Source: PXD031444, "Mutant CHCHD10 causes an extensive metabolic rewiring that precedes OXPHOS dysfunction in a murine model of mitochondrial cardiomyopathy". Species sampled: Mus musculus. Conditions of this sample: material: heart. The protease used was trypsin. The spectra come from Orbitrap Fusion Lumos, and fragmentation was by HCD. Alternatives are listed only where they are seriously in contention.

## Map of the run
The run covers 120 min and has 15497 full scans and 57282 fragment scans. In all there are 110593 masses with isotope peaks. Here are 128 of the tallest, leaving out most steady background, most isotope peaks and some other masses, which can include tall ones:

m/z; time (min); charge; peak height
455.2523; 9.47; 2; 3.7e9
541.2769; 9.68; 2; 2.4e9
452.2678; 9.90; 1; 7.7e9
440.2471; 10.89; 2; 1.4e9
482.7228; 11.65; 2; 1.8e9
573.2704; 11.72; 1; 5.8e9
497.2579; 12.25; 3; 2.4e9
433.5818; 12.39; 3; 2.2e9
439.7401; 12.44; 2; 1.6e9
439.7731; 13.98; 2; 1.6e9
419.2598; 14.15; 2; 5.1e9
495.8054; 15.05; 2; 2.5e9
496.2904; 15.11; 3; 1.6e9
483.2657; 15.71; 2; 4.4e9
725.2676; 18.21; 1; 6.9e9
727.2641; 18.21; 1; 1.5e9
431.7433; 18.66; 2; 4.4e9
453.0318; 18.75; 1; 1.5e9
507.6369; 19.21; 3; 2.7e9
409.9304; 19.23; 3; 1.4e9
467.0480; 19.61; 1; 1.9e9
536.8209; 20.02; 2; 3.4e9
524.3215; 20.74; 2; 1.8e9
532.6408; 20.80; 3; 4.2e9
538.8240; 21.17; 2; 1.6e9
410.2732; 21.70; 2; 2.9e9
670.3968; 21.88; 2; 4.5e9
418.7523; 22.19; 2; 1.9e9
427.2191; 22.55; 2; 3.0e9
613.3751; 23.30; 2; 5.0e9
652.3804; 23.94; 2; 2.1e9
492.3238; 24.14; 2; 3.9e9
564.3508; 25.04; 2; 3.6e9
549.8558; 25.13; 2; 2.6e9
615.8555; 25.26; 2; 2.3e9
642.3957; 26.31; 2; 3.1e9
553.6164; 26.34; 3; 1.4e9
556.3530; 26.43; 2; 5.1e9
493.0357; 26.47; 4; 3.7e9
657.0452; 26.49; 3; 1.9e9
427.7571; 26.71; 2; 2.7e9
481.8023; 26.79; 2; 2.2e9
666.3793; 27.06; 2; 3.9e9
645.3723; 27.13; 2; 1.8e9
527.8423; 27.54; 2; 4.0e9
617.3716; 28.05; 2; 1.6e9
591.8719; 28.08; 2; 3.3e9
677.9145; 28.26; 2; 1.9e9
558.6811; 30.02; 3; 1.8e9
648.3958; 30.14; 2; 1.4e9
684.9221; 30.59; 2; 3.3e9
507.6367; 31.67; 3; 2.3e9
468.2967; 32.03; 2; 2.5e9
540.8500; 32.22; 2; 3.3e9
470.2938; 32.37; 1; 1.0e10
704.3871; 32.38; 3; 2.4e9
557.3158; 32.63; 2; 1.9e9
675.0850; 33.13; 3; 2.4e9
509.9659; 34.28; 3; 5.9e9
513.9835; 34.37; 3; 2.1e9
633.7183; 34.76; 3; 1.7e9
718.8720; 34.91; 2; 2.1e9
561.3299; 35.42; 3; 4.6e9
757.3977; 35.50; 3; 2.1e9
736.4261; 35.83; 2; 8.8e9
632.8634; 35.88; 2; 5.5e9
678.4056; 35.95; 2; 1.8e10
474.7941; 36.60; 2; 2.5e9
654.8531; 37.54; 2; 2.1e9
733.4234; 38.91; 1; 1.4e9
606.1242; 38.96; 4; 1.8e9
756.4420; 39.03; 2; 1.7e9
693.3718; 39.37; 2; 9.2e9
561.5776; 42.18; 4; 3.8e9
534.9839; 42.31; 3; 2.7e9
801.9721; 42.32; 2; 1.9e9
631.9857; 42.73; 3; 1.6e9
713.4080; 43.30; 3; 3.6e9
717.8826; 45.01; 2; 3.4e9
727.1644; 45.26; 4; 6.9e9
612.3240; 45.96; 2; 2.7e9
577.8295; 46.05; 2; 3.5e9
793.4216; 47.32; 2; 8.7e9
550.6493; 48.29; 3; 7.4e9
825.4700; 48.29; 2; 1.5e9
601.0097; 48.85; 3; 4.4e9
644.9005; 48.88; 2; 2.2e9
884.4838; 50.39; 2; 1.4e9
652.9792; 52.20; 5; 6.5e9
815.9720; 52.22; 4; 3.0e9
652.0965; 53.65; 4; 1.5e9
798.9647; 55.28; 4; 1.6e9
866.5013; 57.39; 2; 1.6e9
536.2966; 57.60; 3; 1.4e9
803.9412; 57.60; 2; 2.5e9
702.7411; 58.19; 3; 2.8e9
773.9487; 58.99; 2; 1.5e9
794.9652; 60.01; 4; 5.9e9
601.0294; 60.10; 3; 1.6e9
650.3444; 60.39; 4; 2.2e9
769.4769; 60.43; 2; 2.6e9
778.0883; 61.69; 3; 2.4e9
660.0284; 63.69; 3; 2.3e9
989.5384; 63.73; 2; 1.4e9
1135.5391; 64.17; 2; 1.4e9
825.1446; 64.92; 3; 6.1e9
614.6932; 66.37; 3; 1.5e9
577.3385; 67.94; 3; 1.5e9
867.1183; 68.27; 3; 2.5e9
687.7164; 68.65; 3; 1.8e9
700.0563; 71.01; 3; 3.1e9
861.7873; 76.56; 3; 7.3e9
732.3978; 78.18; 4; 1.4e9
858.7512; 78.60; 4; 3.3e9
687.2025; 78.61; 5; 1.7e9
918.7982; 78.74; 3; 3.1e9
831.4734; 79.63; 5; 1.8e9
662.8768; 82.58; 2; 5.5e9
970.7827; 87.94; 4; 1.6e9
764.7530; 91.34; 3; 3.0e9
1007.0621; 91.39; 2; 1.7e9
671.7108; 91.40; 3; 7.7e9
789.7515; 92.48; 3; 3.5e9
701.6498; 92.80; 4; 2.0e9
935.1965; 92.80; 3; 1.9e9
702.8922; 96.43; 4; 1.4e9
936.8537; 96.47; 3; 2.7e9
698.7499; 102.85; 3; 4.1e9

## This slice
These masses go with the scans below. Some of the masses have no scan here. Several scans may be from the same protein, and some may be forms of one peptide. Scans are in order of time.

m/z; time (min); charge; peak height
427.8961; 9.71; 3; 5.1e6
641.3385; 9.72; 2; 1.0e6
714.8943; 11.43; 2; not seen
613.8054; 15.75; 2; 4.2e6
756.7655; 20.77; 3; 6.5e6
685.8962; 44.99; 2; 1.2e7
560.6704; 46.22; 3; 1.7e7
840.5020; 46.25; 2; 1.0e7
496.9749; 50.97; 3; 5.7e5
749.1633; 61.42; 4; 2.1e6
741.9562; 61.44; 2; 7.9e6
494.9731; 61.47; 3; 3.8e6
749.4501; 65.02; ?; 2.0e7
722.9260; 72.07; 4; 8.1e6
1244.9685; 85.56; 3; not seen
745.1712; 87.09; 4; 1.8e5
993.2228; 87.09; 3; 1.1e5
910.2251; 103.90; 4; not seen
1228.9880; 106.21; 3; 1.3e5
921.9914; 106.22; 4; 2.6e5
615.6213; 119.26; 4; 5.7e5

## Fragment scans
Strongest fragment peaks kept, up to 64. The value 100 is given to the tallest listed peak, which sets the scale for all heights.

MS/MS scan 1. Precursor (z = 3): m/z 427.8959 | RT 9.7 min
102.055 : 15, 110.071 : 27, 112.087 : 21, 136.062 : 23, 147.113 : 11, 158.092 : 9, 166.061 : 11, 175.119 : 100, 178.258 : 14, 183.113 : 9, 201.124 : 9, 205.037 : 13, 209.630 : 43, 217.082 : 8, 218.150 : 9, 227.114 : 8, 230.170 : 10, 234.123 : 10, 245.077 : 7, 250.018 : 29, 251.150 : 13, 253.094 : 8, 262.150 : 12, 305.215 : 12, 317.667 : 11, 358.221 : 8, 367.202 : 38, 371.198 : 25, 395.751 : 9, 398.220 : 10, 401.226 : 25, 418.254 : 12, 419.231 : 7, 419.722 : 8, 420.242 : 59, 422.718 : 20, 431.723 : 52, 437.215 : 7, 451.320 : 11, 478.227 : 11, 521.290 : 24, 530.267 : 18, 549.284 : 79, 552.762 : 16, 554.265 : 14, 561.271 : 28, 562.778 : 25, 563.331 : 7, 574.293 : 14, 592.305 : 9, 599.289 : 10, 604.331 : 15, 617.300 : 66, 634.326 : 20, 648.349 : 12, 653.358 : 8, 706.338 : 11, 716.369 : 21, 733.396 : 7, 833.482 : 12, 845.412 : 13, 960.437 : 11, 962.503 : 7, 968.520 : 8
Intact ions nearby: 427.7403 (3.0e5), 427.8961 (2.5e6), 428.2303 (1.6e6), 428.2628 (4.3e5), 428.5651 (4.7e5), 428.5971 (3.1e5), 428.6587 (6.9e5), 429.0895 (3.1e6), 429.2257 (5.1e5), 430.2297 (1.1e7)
Putative peptide: [TMTpro]-DEVSESRR, probability 99%
Protein: Neurofilament light polypeptide (Nefl, P08551)
Fragment assignments: 102.055 [immonium E] | 112.087 [immonium R-NH3] | 158.092 [y1-NH3] | 175.119 [y1] | 209.630 [y3^2] | 217.082 [internal SE] | 305.215 [whole tag] | 317.667 [y5^2] | 367.202 [y6^2] | 401.226 [y3-NH3] | 418.254 [y3] | 420.242 [b1] | 422.718 [y7-H2O^2] | 431.723 [y7^2] | 521.290 [a2] | 530.267 [y4-NH3] | 549.284 [b2] | 617.300 [y5-NH3] | 634.326 [y5] | 648.349 [b3] | 716.369 [y6-NH3] | 733.396 [y6] | 845.412 [y7-NH3]

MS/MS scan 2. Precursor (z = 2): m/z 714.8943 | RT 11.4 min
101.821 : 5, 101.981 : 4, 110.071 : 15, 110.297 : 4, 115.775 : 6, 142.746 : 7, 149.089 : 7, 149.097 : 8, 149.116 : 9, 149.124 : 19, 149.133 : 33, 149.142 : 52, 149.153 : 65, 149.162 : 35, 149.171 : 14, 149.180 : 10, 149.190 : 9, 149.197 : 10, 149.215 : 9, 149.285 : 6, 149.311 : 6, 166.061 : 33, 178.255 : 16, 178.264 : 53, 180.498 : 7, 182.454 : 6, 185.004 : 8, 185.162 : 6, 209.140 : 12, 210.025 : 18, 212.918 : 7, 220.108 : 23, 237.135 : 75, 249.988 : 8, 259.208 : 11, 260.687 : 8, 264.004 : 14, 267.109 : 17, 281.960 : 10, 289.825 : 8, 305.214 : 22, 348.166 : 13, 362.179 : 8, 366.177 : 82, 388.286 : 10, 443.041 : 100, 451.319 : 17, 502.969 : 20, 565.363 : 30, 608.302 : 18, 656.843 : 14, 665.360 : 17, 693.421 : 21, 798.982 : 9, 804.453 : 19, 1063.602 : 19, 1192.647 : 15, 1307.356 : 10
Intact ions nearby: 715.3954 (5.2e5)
Putative peptide: VHELEQQNK[TMTpro], probability 99%
Protein: Neurofilament light polypeptide (Nefl, P08551)
Fragment assignments: 110.071 [immonium H] | 209.140 [a2] | 237.135 [b2] | 305.214 [whole tag] | 348.166 [b3-H2O] | 366.177 [b3] | 451.319 [y1] | 565.363 [y2] | 608.302 [b5] | 656.843 [y8-NH3^2] | 665.360 [y8^2] | 693.421 [y3] | 804.453 [y4-NH3] | 1063.602 [y6] | 1192.647 [y7]

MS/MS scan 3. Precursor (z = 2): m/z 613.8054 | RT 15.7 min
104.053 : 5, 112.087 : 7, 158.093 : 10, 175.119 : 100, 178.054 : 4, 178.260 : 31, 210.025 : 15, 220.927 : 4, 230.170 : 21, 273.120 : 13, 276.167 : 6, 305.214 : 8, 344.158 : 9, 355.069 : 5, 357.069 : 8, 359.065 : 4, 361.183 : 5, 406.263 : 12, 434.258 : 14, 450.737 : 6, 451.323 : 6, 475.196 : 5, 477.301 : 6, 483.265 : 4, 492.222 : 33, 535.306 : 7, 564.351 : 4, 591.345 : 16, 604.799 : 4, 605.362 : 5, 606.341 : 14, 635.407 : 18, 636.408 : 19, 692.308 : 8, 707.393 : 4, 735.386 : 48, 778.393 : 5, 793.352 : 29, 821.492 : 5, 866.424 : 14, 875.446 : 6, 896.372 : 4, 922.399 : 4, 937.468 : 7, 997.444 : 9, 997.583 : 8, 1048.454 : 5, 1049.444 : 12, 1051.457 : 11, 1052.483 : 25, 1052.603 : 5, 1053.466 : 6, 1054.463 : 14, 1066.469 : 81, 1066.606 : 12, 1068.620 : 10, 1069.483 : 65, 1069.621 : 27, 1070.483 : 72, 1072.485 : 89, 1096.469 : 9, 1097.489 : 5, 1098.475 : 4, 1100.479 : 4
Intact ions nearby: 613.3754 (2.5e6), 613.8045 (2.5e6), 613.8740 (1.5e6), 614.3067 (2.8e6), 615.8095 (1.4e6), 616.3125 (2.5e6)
Putative peptide: [TMTpro]-ETAEMADR, probability 99%
Protein: Ras association (RalGDS/AF-6) and pleckstrin homology domains 1 (Raph1, F2Z3U3)
Fragment assignments: 104.053 [immonium M] | 112.087 [immonium R-NH3] | 158.093 [y1-NH3] | 175.119 [y1] | 273.120 [y2-NH3] | 305.214 [whole tag] | 344.158 [y3-NH3] | 361.183 [y3] | 406.263 [a1] | 434.258 [b1] | 475.196 [y4-NH3] | 492.222 [y4] | 535.306 [b2] | 604.799 [parent-H2O^2] | 606.341 [b3] | 692.308 [y6] | 707.393 [a4] | 735.386 [b4] | 793.352 [y7] | 866.424 [b5] | 937.468 [b6] | 1052.483 [b7]

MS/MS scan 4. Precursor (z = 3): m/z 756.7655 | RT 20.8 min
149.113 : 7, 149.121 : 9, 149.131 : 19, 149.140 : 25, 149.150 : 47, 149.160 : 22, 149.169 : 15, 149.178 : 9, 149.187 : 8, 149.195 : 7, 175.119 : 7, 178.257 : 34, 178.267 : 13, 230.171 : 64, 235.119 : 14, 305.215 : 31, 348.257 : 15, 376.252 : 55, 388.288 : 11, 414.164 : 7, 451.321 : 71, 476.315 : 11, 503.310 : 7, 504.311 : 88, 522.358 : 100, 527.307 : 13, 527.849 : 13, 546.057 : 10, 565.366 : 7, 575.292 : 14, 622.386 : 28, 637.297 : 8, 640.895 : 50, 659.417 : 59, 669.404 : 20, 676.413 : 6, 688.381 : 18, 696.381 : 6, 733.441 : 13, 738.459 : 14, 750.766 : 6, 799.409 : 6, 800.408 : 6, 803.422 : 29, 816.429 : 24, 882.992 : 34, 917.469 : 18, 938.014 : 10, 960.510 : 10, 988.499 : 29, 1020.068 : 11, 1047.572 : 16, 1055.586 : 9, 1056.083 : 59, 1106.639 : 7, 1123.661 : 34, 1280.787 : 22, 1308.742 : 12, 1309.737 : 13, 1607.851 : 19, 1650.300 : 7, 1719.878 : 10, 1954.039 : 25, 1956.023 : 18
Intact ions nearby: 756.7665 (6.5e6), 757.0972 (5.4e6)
Putative peptide: [TMTpro]-AQPSDNAPEK[TMTpro]GNK[TMTpro], probability 99%
Protein: Myc box-dependent-interacting protein 1 (Bin1, O08539)
Fragment assignments: 305.215 [whole tag] | 348.257 [a1] | 376.252 [b1] | 414.164 [internal PSDN] | 451.321 [y1] | 476.315 [a2] | 504.311 [b2] | 527.849 [y4^2] | 565.366 [y2] | 622.386 [y3] | 640.895 [y6^2] | 676.413 [y7^2] | 733.441 [y8^2] | 750.766 [parent-H2O^3] | 803.422 [b5] | 882.992 [y11^2] | 917.469 [b6] | 938.014 [y12-H2O^2] | 960.510 [a7] | 988.499 [b7] | 1280.787 [y6]

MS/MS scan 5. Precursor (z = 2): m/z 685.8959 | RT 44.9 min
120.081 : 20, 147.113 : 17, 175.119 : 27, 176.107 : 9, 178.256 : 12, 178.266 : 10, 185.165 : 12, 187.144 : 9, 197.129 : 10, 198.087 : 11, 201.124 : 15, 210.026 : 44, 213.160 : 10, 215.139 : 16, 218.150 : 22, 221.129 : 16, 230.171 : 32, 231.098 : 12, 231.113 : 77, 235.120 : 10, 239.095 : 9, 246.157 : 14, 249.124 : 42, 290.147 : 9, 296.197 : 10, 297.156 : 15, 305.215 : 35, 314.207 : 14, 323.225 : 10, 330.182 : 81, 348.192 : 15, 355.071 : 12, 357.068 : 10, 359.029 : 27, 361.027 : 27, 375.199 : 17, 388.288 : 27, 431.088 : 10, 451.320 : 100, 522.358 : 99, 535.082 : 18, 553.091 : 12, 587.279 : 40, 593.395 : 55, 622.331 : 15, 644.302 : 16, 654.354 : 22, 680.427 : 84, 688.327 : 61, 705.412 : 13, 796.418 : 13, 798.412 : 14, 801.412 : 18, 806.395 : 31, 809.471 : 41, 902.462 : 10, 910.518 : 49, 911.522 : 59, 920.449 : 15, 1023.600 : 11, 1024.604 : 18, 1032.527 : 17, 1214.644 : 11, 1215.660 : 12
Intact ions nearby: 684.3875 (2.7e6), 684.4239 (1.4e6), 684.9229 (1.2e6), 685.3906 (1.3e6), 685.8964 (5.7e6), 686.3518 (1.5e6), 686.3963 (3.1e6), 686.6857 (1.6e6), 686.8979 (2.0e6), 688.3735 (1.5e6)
Putative peptide: FTVLTESAAK[TMTpro], probability 99%
Protein: Neurofilament light polypeptide (Nefl, P08551)
Fragment assignments: 120.081 [immonium F] | 185.165 [internal VL-CO] | 187.144 [internal LT-CO] | 197.129 [internal LT-H2O] | 201.124 [internal TV] | 213.160 [internal VL] | 215.139 [internal LT] | 221.129 [a2] | 231.098 [internal TE] | 231.113 [b2-H2O] | 249.124 [b2] | 296.197 [internal TVL-H2O] | 305.215 [whole tag] | 314.207 [internal TVL] | 330.182 [b3-H2O] | 348.192 [b3] | 451.320 [y1] | 522.358 [y2] | 593.395 [y3] | 680.427 [y4] | 809.471 [y5] | 902.462 [b9-H2O] | 910.518 [y6] | 1023.600 [y7]

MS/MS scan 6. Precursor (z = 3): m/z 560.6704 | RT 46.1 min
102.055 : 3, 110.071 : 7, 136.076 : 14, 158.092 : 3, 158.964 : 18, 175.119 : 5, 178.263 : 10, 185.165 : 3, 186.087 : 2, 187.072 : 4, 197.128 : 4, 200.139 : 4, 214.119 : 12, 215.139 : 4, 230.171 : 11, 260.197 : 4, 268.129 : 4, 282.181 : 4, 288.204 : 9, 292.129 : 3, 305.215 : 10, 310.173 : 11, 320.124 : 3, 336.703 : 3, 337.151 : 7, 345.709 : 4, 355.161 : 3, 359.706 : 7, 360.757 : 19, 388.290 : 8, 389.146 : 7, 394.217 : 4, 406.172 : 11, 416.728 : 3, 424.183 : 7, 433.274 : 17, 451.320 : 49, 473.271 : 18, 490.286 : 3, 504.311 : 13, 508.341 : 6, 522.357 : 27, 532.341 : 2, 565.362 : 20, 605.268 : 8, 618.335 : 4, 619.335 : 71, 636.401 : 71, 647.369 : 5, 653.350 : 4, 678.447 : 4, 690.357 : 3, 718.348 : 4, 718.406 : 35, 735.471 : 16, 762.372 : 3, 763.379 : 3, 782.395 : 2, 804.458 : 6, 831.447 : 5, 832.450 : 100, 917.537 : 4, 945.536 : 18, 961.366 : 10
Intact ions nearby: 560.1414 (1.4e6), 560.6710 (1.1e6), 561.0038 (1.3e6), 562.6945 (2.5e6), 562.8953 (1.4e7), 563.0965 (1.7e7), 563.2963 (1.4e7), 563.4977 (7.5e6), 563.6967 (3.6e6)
Putative peptide: [TMTpro]-QADVNLVNAK[TMTpro], probability 99%
Protein: D-3-phosphoglycerate dehydrogenase (Phgdh, Q61753)
Fragment assignments: 158.092 [internal NA-CO] | 186.087 [internal NA] | 187.072 [internal AD] | 214.119 [internal VN] | 305.215 [whole tag] | 433.274 [b1] | 451.320 [y1] | 504.311 [b2] | 522.357 [y2] | 619.335 [b3] | 636.401 [y3] | 718.406 [b4] | 735.471 [y4] | 804.458 [a5] | 832.450 [b5] | 917.537 [a6] | 945.536 [b6]

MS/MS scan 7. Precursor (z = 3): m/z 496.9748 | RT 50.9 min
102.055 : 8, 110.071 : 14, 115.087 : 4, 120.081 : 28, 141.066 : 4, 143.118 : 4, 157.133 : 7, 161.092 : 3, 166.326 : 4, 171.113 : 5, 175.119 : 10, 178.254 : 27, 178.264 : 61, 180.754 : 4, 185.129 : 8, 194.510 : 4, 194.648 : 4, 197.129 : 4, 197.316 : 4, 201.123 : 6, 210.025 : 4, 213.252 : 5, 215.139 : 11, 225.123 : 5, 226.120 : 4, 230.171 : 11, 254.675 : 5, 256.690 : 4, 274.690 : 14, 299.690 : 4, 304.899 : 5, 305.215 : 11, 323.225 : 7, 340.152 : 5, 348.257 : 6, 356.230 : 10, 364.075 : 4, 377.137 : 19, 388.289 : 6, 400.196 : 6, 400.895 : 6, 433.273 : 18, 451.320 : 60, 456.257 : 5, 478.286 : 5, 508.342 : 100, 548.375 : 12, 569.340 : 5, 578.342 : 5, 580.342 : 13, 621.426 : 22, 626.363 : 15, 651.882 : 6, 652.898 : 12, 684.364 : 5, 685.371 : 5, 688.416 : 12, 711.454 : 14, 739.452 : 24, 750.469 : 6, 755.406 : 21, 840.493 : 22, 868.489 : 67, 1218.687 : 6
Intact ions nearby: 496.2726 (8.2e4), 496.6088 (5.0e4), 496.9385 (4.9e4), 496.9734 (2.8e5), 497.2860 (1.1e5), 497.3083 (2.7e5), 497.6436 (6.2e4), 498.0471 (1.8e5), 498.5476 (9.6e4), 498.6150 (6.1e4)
Putative peptide: IADRLGLELGK[TMTpro], probability 99%
Protein: Ribose-phosphate pyrophosphokinase 1 (Prps1, Q9D7G0)
Fragment assignments: 102.055 [immonium E] | 143.118 [internal LG-CO] | 157.133 [a2] | 171.113 [internal LG] | 185.129 [b2] | 254.675 [y2^2] | 305.215 [whole tag] | 451.320 [y1] | 456.257 [b4] | 508.342 [y2] | 569.340 [b5] | 621.426 [y3] | 626.363 [b6] | 652.898 [y9^2] | 688.416 [y10^2] | 711.454 [a7] | 739.452 [b7] | 750.469 [y4] | 840.493 [a8] | 868.489 [b8]

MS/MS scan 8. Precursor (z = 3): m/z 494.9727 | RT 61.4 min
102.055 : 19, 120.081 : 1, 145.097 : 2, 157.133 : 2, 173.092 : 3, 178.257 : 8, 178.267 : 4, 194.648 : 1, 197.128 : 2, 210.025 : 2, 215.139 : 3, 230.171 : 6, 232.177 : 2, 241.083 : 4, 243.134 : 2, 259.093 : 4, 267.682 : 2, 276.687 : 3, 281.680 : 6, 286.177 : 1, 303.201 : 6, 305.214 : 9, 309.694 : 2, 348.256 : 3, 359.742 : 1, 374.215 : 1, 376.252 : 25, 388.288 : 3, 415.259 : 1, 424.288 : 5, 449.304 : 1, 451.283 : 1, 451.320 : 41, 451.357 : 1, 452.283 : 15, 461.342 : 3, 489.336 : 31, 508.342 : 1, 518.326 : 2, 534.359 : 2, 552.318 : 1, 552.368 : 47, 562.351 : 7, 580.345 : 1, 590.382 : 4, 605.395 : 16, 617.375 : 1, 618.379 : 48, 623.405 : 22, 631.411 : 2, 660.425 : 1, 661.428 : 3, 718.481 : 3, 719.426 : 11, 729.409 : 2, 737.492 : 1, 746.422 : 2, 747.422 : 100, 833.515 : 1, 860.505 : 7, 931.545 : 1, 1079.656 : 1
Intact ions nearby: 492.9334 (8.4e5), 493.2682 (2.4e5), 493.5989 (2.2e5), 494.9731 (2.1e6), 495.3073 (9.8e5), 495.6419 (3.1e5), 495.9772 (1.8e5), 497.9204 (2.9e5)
Putative peptide: [TMTpro]-ALEELATK[TMTpro], probability 99%
Protein: Tubulin polymerization-promoting protein family member 3 (Tppp3, Q9CRB6)
Fragment assignments: 102.055 [immonium E] | 145.097 [internal AT-CO] | 173.092 [internal AT] | 215.139 [internal LE-CO] | 241.083 [internal EE-H2O] | 243.134 [internal LE] | 259.093 [internal EE] | 267.682 [y2-H2O^2] | 276.687 [y2^2] | 286.177 [internal LAT] | 303.201 [y3-H2O^2] | 305.214 [whole tag] | 348.256 [a1] | 359.742 [y4-H2O^2] | 376.252 [b1] | 451.320 [y1] | 461.342 [a2] | 489.336 [b2] | 534.359 [y2-H2O] | 552.368 [y2] | 590.382 [a3] | 605.395 [y3-H2O] | 618.379 [b3] | 623.405 [y3] | 718.481 [y4-H2O] | 719.426 [a4] | 729.409 [b4-H2O] | 747.422 [b4] | 860.505 [b5] | 931.545 [b6]

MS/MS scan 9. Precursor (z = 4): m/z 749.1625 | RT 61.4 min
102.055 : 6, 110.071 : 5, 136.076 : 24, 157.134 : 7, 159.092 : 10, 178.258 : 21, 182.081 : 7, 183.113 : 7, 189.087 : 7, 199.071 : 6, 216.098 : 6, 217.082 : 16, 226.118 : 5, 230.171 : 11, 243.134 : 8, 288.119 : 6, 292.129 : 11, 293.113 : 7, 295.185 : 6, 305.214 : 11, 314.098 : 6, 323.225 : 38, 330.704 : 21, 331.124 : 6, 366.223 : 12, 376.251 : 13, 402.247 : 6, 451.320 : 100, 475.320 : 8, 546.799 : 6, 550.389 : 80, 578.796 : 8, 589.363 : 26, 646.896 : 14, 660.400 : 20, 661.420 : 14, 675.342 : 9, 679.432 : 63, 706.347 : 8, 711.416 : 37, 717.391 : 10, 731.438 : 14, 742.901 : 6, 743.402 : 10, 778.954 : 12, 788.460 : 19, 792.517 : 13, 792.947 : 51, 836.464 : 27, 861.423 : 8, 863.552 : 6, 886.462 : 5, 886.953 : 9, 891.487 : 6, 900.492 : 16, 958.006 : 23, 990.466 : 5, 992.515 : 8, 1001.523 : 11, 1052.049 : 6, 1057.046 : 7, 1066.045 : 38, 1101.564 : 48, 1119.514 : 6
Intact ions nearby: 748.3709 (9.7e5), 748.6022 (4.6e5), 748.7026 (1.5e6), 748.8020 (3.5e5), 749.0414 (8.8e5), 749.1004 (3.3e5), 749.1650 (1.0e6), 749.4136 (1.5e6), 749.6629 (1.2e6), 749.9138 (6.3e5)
Putative peptide: [TMTpro]-IGQGASGTVYTAM[Oxidation]DVATGQEVAIK[TMTpro] with an M+2 precursor, probability 60%; else anything else, probability 40%
Protein: Serine/threonine-protein kinase PAK 1 (Pak1, O88643), if the peptide is right
Fragment assignments: 102.055 [immonium E] | 136.076 [immonium Y] | 305.214 [whole tag] | 451.320 [y1] | 475.320 [b2] | 660.400 [b4] | 731.438 [b5] | 863.552 [y5]

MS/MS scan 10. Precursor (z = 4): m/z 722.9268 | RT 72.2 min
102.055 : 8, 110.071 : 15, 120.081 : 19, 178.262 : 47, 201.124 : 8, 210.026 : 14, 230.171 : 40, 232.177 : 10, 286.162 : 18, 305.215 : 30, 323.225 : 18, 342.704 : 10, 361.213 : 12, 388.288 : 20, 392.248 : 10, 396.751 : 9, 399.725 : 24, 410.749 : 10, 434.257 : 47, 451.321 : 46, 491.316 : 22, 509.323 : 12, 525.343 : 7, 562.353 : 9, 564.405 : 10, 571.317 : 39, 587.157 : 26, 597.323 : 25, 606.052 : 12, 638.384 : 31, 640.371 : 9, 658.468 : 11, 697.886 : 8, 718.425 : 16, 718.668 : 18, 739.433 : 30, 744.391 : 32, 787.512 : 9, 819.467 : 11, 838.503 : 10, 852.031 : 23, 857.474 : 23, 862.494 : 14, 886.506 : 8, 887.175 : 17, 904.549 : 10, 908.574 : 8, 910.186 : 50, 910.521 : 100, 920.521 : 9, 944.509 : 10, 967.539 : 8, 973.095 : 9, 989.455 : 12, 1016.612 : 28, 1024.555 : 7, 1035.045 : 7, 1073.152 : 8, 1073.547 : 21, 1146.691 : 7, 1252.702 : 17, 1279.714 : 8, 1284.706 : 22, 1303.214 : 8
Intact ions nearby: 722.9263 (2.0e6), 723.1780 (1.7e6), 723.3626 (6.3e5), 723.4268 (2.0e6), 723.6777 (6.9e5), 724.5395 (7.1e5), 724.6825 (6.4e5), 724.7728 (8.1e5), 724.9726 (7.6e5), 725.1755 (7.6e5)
Putative peptide: [TMTpro]-EYFLSEIEEEK[TMTpro]K[TMTpro]K[TMTpro], probability 99%
Protein: Kelch-like protein 41 (Klhl41, A2AUC9)
Fragment assignments: 102.055 [immonium E] | 120.081 [immonium F] | 305.215 [whole tag] | 434.257 [b1] | 451.321 [y1] | 525.343 [y5^3] | 597.323 [b2] | 606.052 [y7^3] | 658.468 [y3^2] | 718.425 [parent-H2O^4] | 718.668 [parent-NH3^4] | 744.391 [b3] | 787.512 [y5^2] | 852.031 [y6^2] | 857.474 [b4] | 908.574 [y7^2] | 944.509 [b5] | 973.095 [y8^2] | 1016.612 [y9^2] | 1073.152 [y10^2] | 1073.547 [b6] | 1146.691 [y11^2]

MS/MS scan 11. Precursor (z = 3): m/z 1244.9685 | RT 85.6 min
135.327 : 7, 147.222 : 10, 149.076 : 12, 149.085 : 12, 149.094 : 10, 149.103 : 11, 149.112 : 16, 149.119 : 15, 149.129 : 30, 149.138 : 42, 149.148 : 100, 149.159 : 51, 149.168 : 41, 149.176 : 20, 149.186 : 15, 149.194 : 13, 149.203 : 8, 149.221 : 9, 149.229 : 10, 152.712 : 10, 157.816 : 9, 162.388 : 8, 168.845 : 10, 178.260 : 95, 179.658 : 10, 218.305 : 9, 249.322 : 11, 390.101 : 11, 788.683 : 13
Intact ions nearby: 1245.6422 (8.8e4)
Putative peptide: unidentified

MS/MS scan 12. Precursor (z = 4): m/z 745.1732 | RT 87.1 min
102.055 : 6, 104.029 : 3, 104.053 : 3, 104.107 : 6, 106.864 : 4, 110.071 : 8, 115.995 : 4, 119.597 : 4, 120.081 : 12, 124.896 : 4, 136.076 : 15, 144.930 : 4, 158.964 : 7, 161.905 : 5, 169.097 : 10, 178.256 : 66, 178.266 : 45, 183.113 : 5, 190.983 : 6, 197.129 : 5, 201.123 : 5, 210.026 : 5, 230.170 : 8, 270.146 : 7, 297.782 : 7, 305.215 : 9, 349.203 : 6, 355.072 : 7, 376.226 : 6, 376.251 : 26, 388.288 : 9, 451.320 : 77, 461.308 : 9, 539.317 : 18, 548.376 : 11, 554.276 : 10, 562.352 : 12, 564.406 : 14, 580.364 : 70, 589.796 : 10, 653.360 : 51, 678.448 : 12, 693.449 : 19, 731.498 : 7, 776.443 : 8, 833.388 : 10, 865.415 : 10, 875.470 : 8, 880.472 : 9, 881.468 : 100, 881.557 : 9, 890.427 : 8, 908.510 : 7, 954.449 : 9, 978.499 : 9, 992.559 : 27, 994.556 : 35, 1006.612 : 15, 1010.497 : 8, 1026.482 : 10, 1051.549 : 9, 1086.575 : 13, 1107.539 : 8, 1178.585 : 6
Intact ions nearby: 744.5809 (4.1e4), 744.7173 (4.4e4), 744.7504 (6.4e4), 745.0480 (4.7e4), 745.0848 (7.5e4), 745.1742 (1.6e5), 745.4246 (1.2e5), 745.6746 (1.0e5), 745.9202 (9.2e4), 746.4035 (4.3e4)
Putative peptide: [TMTpro]-AYNIDIPATQQTTHIEALLEK[TMTpro], probability 90%
Protein: Structural maintenance of chromosomes flexible hinge domain-containing protein 1 (Smchd1, Q6P5D8)
Fragment assignments: 102.055 [immonium E] | 110.071 [immonium H] | 136.076 [immonium Y] | 169.097 [internal PA] | 270.146 [internal PAT] | 305.215 [whole tag] | 376.251 [b1] | 451.320 [y1] | 539.317 [b2] | 562.352 [y2-H2O] | 580.364 [y2] | 653.360 [b3] | 693.449 [y3] | 881.468 [b5] | 908.510 [y13^2] | 992.559 [y15^2] | 994.556 [b6] | 1006.612 [y6] | 1086.575 [b17^2]

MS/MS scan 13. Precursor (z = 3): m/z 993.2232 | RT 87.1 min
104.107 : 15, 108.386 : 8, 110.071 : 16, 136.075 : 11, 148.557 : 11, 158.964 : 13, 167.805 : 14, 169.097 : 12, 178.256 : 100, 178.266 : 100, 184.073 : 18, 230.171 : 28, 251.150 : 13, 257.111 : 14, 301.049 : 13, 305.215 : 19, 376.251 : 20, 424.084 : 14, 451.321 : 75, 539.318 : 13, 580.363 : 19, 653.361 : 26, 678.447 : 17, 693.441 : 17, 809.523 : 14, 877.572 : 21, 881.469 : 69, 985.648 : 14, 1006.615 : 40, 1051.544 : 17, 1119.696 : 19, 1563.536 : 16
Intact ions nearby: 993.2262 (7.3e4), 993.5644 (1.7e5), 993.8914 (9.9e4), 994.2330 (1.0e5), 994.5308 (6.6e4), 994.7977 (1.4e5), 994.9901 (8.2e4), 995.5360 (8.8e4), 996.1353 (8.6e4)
Same neutral mass as scan 12, in a different charge state and at about the same time. Recurring here: that scan's b1, b2, b3, b5, y1, y2, y3 and y6.
Putative peptide: [TMTpro]-AYNIDIPATQQTTHIEALLEK[TMTpro], probability 99%
Protein: Structural maintenance of chromosomes flexible hinge domain-containing protein 1 (Smchd1, Q6P5D8)
Fragment assignments: 110.071 [immonium H] | 136.075 [immonium Y] | 169.097 [internal PA] | 251.150 [internal HI] | 305.215 [whole tag] | 376.251 [b1] | 451.321 [y1] | 539.318 [b2] | 580.363 [y2] | 653.361 [b3] | 693.441 [y3] | 877.572 [y5] | 881.469 [b5] | 1006.615 [y6] | 1119.696 [y7]

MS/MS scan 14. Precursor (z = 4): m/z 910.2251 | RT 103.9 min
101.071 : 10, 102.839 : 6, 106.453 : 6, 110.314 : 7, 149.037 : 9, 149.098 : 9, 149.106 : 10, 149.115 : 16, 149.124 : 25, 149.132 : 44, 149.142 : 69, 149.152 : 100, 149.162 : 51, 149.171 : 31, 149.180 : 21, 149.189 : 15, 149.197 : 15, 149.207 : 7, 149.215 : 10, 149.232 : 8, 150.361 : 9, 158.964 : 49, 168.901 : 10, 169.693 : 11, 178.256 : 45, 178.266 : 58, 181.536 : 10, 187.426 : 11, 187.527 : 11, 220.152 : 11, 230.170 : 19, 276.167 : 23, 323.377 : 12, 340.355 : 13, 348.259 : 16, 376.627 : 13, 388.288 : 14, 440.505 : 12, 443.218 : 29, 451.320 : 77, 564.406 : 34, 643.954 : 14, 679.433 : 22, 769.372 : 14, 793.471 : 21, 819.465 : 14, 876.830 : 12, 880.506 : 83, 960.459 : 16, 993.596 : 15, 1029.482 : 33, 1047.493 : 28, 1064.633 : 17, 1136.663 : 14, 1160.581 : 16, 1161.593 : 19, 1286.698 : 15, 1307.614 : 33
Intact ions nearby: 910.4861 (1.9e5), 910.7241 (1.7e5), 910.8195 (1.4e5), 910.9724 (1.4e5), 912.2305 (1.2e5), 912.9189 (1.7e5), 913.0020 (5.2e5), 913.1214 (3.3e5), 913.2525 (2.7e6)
Putative peptide: [TMTpro]-SYSSSSGSLM[Oxidation]PSLENLDLSQVAAISNDLK[TMTpro], probability 90%
Protein: Neurofilament light polypeptide (Nefl, P08551)
Fragment assignments: 101.071 [immonium Q] | 451.320 [y1] | 564.406 [y2] | 679.433 [y3] | 793.471 [y4] | 880.506 [y5] | 960.459 [b7] | 993.596 [y6] | 1029.482 [b8-H2O] | 1047.493 [b8] | 1064.633 [y7] | 1160.581 [b9] | 1161.593 [b9 13C] | 1307.614 [b10]

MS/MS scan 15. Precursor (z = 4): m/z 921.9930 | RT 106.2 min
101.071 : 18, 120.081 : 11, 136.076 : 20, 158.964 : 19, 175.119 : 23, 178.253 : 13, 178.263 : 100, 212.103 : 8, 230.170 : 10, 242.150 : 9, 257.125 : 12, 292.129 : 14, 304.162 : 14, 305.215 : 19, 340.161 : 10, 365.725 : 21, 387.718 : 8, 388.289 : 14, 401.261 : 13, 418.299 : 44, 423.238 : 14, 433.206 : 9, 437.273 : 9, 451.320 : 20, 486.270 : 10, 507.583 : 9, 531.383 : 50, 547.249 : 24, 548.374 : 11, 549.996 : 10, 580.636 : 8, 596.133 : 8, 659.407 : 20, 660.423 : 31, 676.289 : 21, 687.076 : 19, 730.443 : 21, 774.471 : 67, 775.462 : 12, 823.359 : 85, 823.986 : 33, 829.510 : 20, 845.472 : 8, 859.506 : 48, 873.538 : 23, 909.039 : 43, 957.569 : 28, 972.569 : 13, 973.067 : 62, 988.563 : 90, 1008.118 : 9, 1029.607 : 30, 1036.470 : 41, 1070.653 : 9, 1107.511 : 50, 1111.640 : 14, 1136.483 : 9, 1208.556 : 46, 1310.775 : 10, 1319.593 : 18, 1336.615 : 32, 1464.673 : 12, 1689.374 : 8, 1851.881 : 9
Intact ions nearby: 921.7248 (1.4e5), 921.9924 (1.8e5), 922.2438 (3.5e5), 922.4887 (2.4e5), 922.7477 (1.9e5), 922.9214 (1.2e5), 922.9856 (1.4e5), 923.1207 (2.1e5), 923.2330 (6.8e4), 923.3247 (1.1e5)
Putative peptide: [TMTpro]-LIENVDPEK[TMTpro]AVQLYQQTANVFENEER, probability 99%
Protein: Gamma-soluble NSF attachment protein (Napg, Q9CWZ7)
Fragment assignments: 101.071 [immonium Q] | 120.081 [immonium F] | 136.076 [immonium Y] | 175.119 [y1] | 242.150 [internal QL] | 257.125 [internal QQ] | 292.129 [internal YQ] | 304.162 [y2] | 305.215 [whole tag] | 418.299 [b1] | 433.206 [y3] | 531.383 [b2] | 547.249 [y4] | 659.407 [internal PEK[TMTpro]] | 660.423 [b3] | 676.289 [y5] | 730.443 [internal PEK[TMTpro]A] | 774.471 [b4] | 823.359 [y6] | 823.986 [b9^2] | 829.510 [internal PEK[TMTpro]AV] | 859.506 [b10^2] | 873.538 [b5] | 909.039 [b11^2] | 957.569 [internal PEK[TMTpro]AVQ] | 973.067 [b12^2] | 988.563 [b6] | 1029.607 [b13^2] | 1036.470 [y8] | 1107.511 [y9] | 1208.556 [y10] | 1319.593 [y11-NH3] | 1336.615 [y11] | 1464.673 [y12]

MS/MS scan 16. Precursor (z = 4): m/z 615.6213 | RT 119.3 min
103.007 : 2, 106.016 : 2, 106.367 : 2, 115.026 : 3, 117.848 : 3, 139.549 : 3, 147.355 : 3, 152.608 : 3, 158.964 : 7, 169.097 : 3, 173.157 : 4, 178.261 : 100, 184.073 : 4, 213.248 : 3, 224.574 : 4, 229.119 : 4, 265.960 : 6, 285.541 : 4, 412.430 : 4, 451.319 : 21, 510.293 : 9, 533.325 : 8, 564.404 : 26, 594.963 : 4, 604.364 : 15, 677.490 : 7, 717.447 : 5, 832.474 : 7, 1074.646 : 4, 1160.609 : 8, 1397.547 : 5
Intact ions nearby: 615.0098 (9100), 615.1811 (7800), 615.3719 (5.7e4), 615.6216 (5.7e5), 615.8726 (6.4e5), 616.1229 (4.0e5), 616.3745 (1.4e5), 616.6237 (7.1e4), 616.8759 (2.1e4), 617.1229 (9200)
Putative peptide: [TMTpro]-EVALDNVDPAILDLIIK[TMTpro], probability 99%
Protein: Kelch-like protein 41 (Klhl41, A2AUC9)
Fragment assignments: 451.319 [y1] | 510.293 [internal PAILD] | 533.325 [b2] | 564.404 [y2] | 604.364 [b3] | 677.490 [y3] | 717.447 [b4] | 832.474 [b5] | 1160.609 [b8]

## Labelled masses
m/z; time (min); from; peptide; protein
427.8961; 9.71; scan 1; [TMTpro]-DEVSESRR; Nefl
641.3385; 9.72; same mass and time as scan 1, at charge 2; [TMTpro]-DEVSESRR; Nefl
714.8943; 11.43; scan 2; VHELEQQNK[TMTpro]; Nefl
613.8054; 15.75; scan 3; [TMTpro]-ETAEMADR; Raph1
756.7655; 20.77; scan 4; [TMTpro]-AQPSDNAPEK[TMTpro]GNK[TMTpro]; Bin1
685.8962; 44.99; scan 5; FTVLTESAAK[TMTpro]; Nefl
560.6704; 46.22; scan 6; [TMTpro]-QADVNLVNAK[TMTpro]; Phgdh
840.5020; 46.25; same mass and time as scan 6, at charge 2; [TMTpro]-QADVNLVNAK[TMTpro]; Phgdh
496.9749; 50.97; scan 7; IADRLGLELGK[TMTpro]; Prps1
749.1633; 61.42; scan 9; [TMTpro]-IGQGASGTVYTAM[Oxidation]DVATGQEVAIK[TMTpro] with an M+2 precursor (uncertain); Pak1, if the peptide is right
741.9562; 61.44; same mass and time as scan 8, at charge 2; [TMTpro]-ALEELATK[TMTpro]; Tppp3
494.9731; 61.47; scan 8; [TMTpro]-ALEELATK[TMTpro]; Tppp3
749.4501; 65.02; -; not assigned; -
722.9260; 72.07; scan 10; [TMTpro]-EYFLSEIEEEK[TMTpro]K[TMTpro]K[TMTpro]; Klhl41
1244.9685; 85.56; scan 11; not assigned; -
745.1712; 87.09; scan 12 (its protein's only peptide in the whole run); [TMTpro]-AYNIDIPATQQTTHIEALLEK[TMTpro]; Smchd1 (rests on one peptide)
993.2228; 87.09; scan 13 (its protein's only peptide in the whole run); [TMTpro]-AYNIDIPATQQTTHIEALLEK[TMTpro]; Smchd1 (rests on one peptide)
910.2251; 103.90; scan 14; [TMTpro]-SYSSSSGSLM[Oxidation]PSLENLDLSQVAAISNDLK[TMTpro]; Nefl
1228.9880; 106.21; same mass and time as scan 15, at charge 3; [TMTpro]-LIENVDPEK[TMTpro]AVQLYQQTANVFENEER; Napg
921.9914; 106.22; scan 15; [TMTpro]-LIENVDPEK[TMTpro]AVQLYQQTANVFENEER; Napg
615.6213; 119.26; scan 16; [TMTpro]-EVALDNVDPAILDLIIK[TMTpro]; Klhl41

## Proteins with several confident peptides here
- Scans 1, 2, 5 and 14: 4 peptides of Neurofilament light polypeptide (Nefl, P08551). These scans cover residues 56-84, 108-116, 285-294 and 304-311 of its 543 residues.
- Scans 10 and 16: 2 peptides of Kelch-like protein 41 (Klhl41, A2AUC9). These scans cover residues 60-89 of its 606 residues.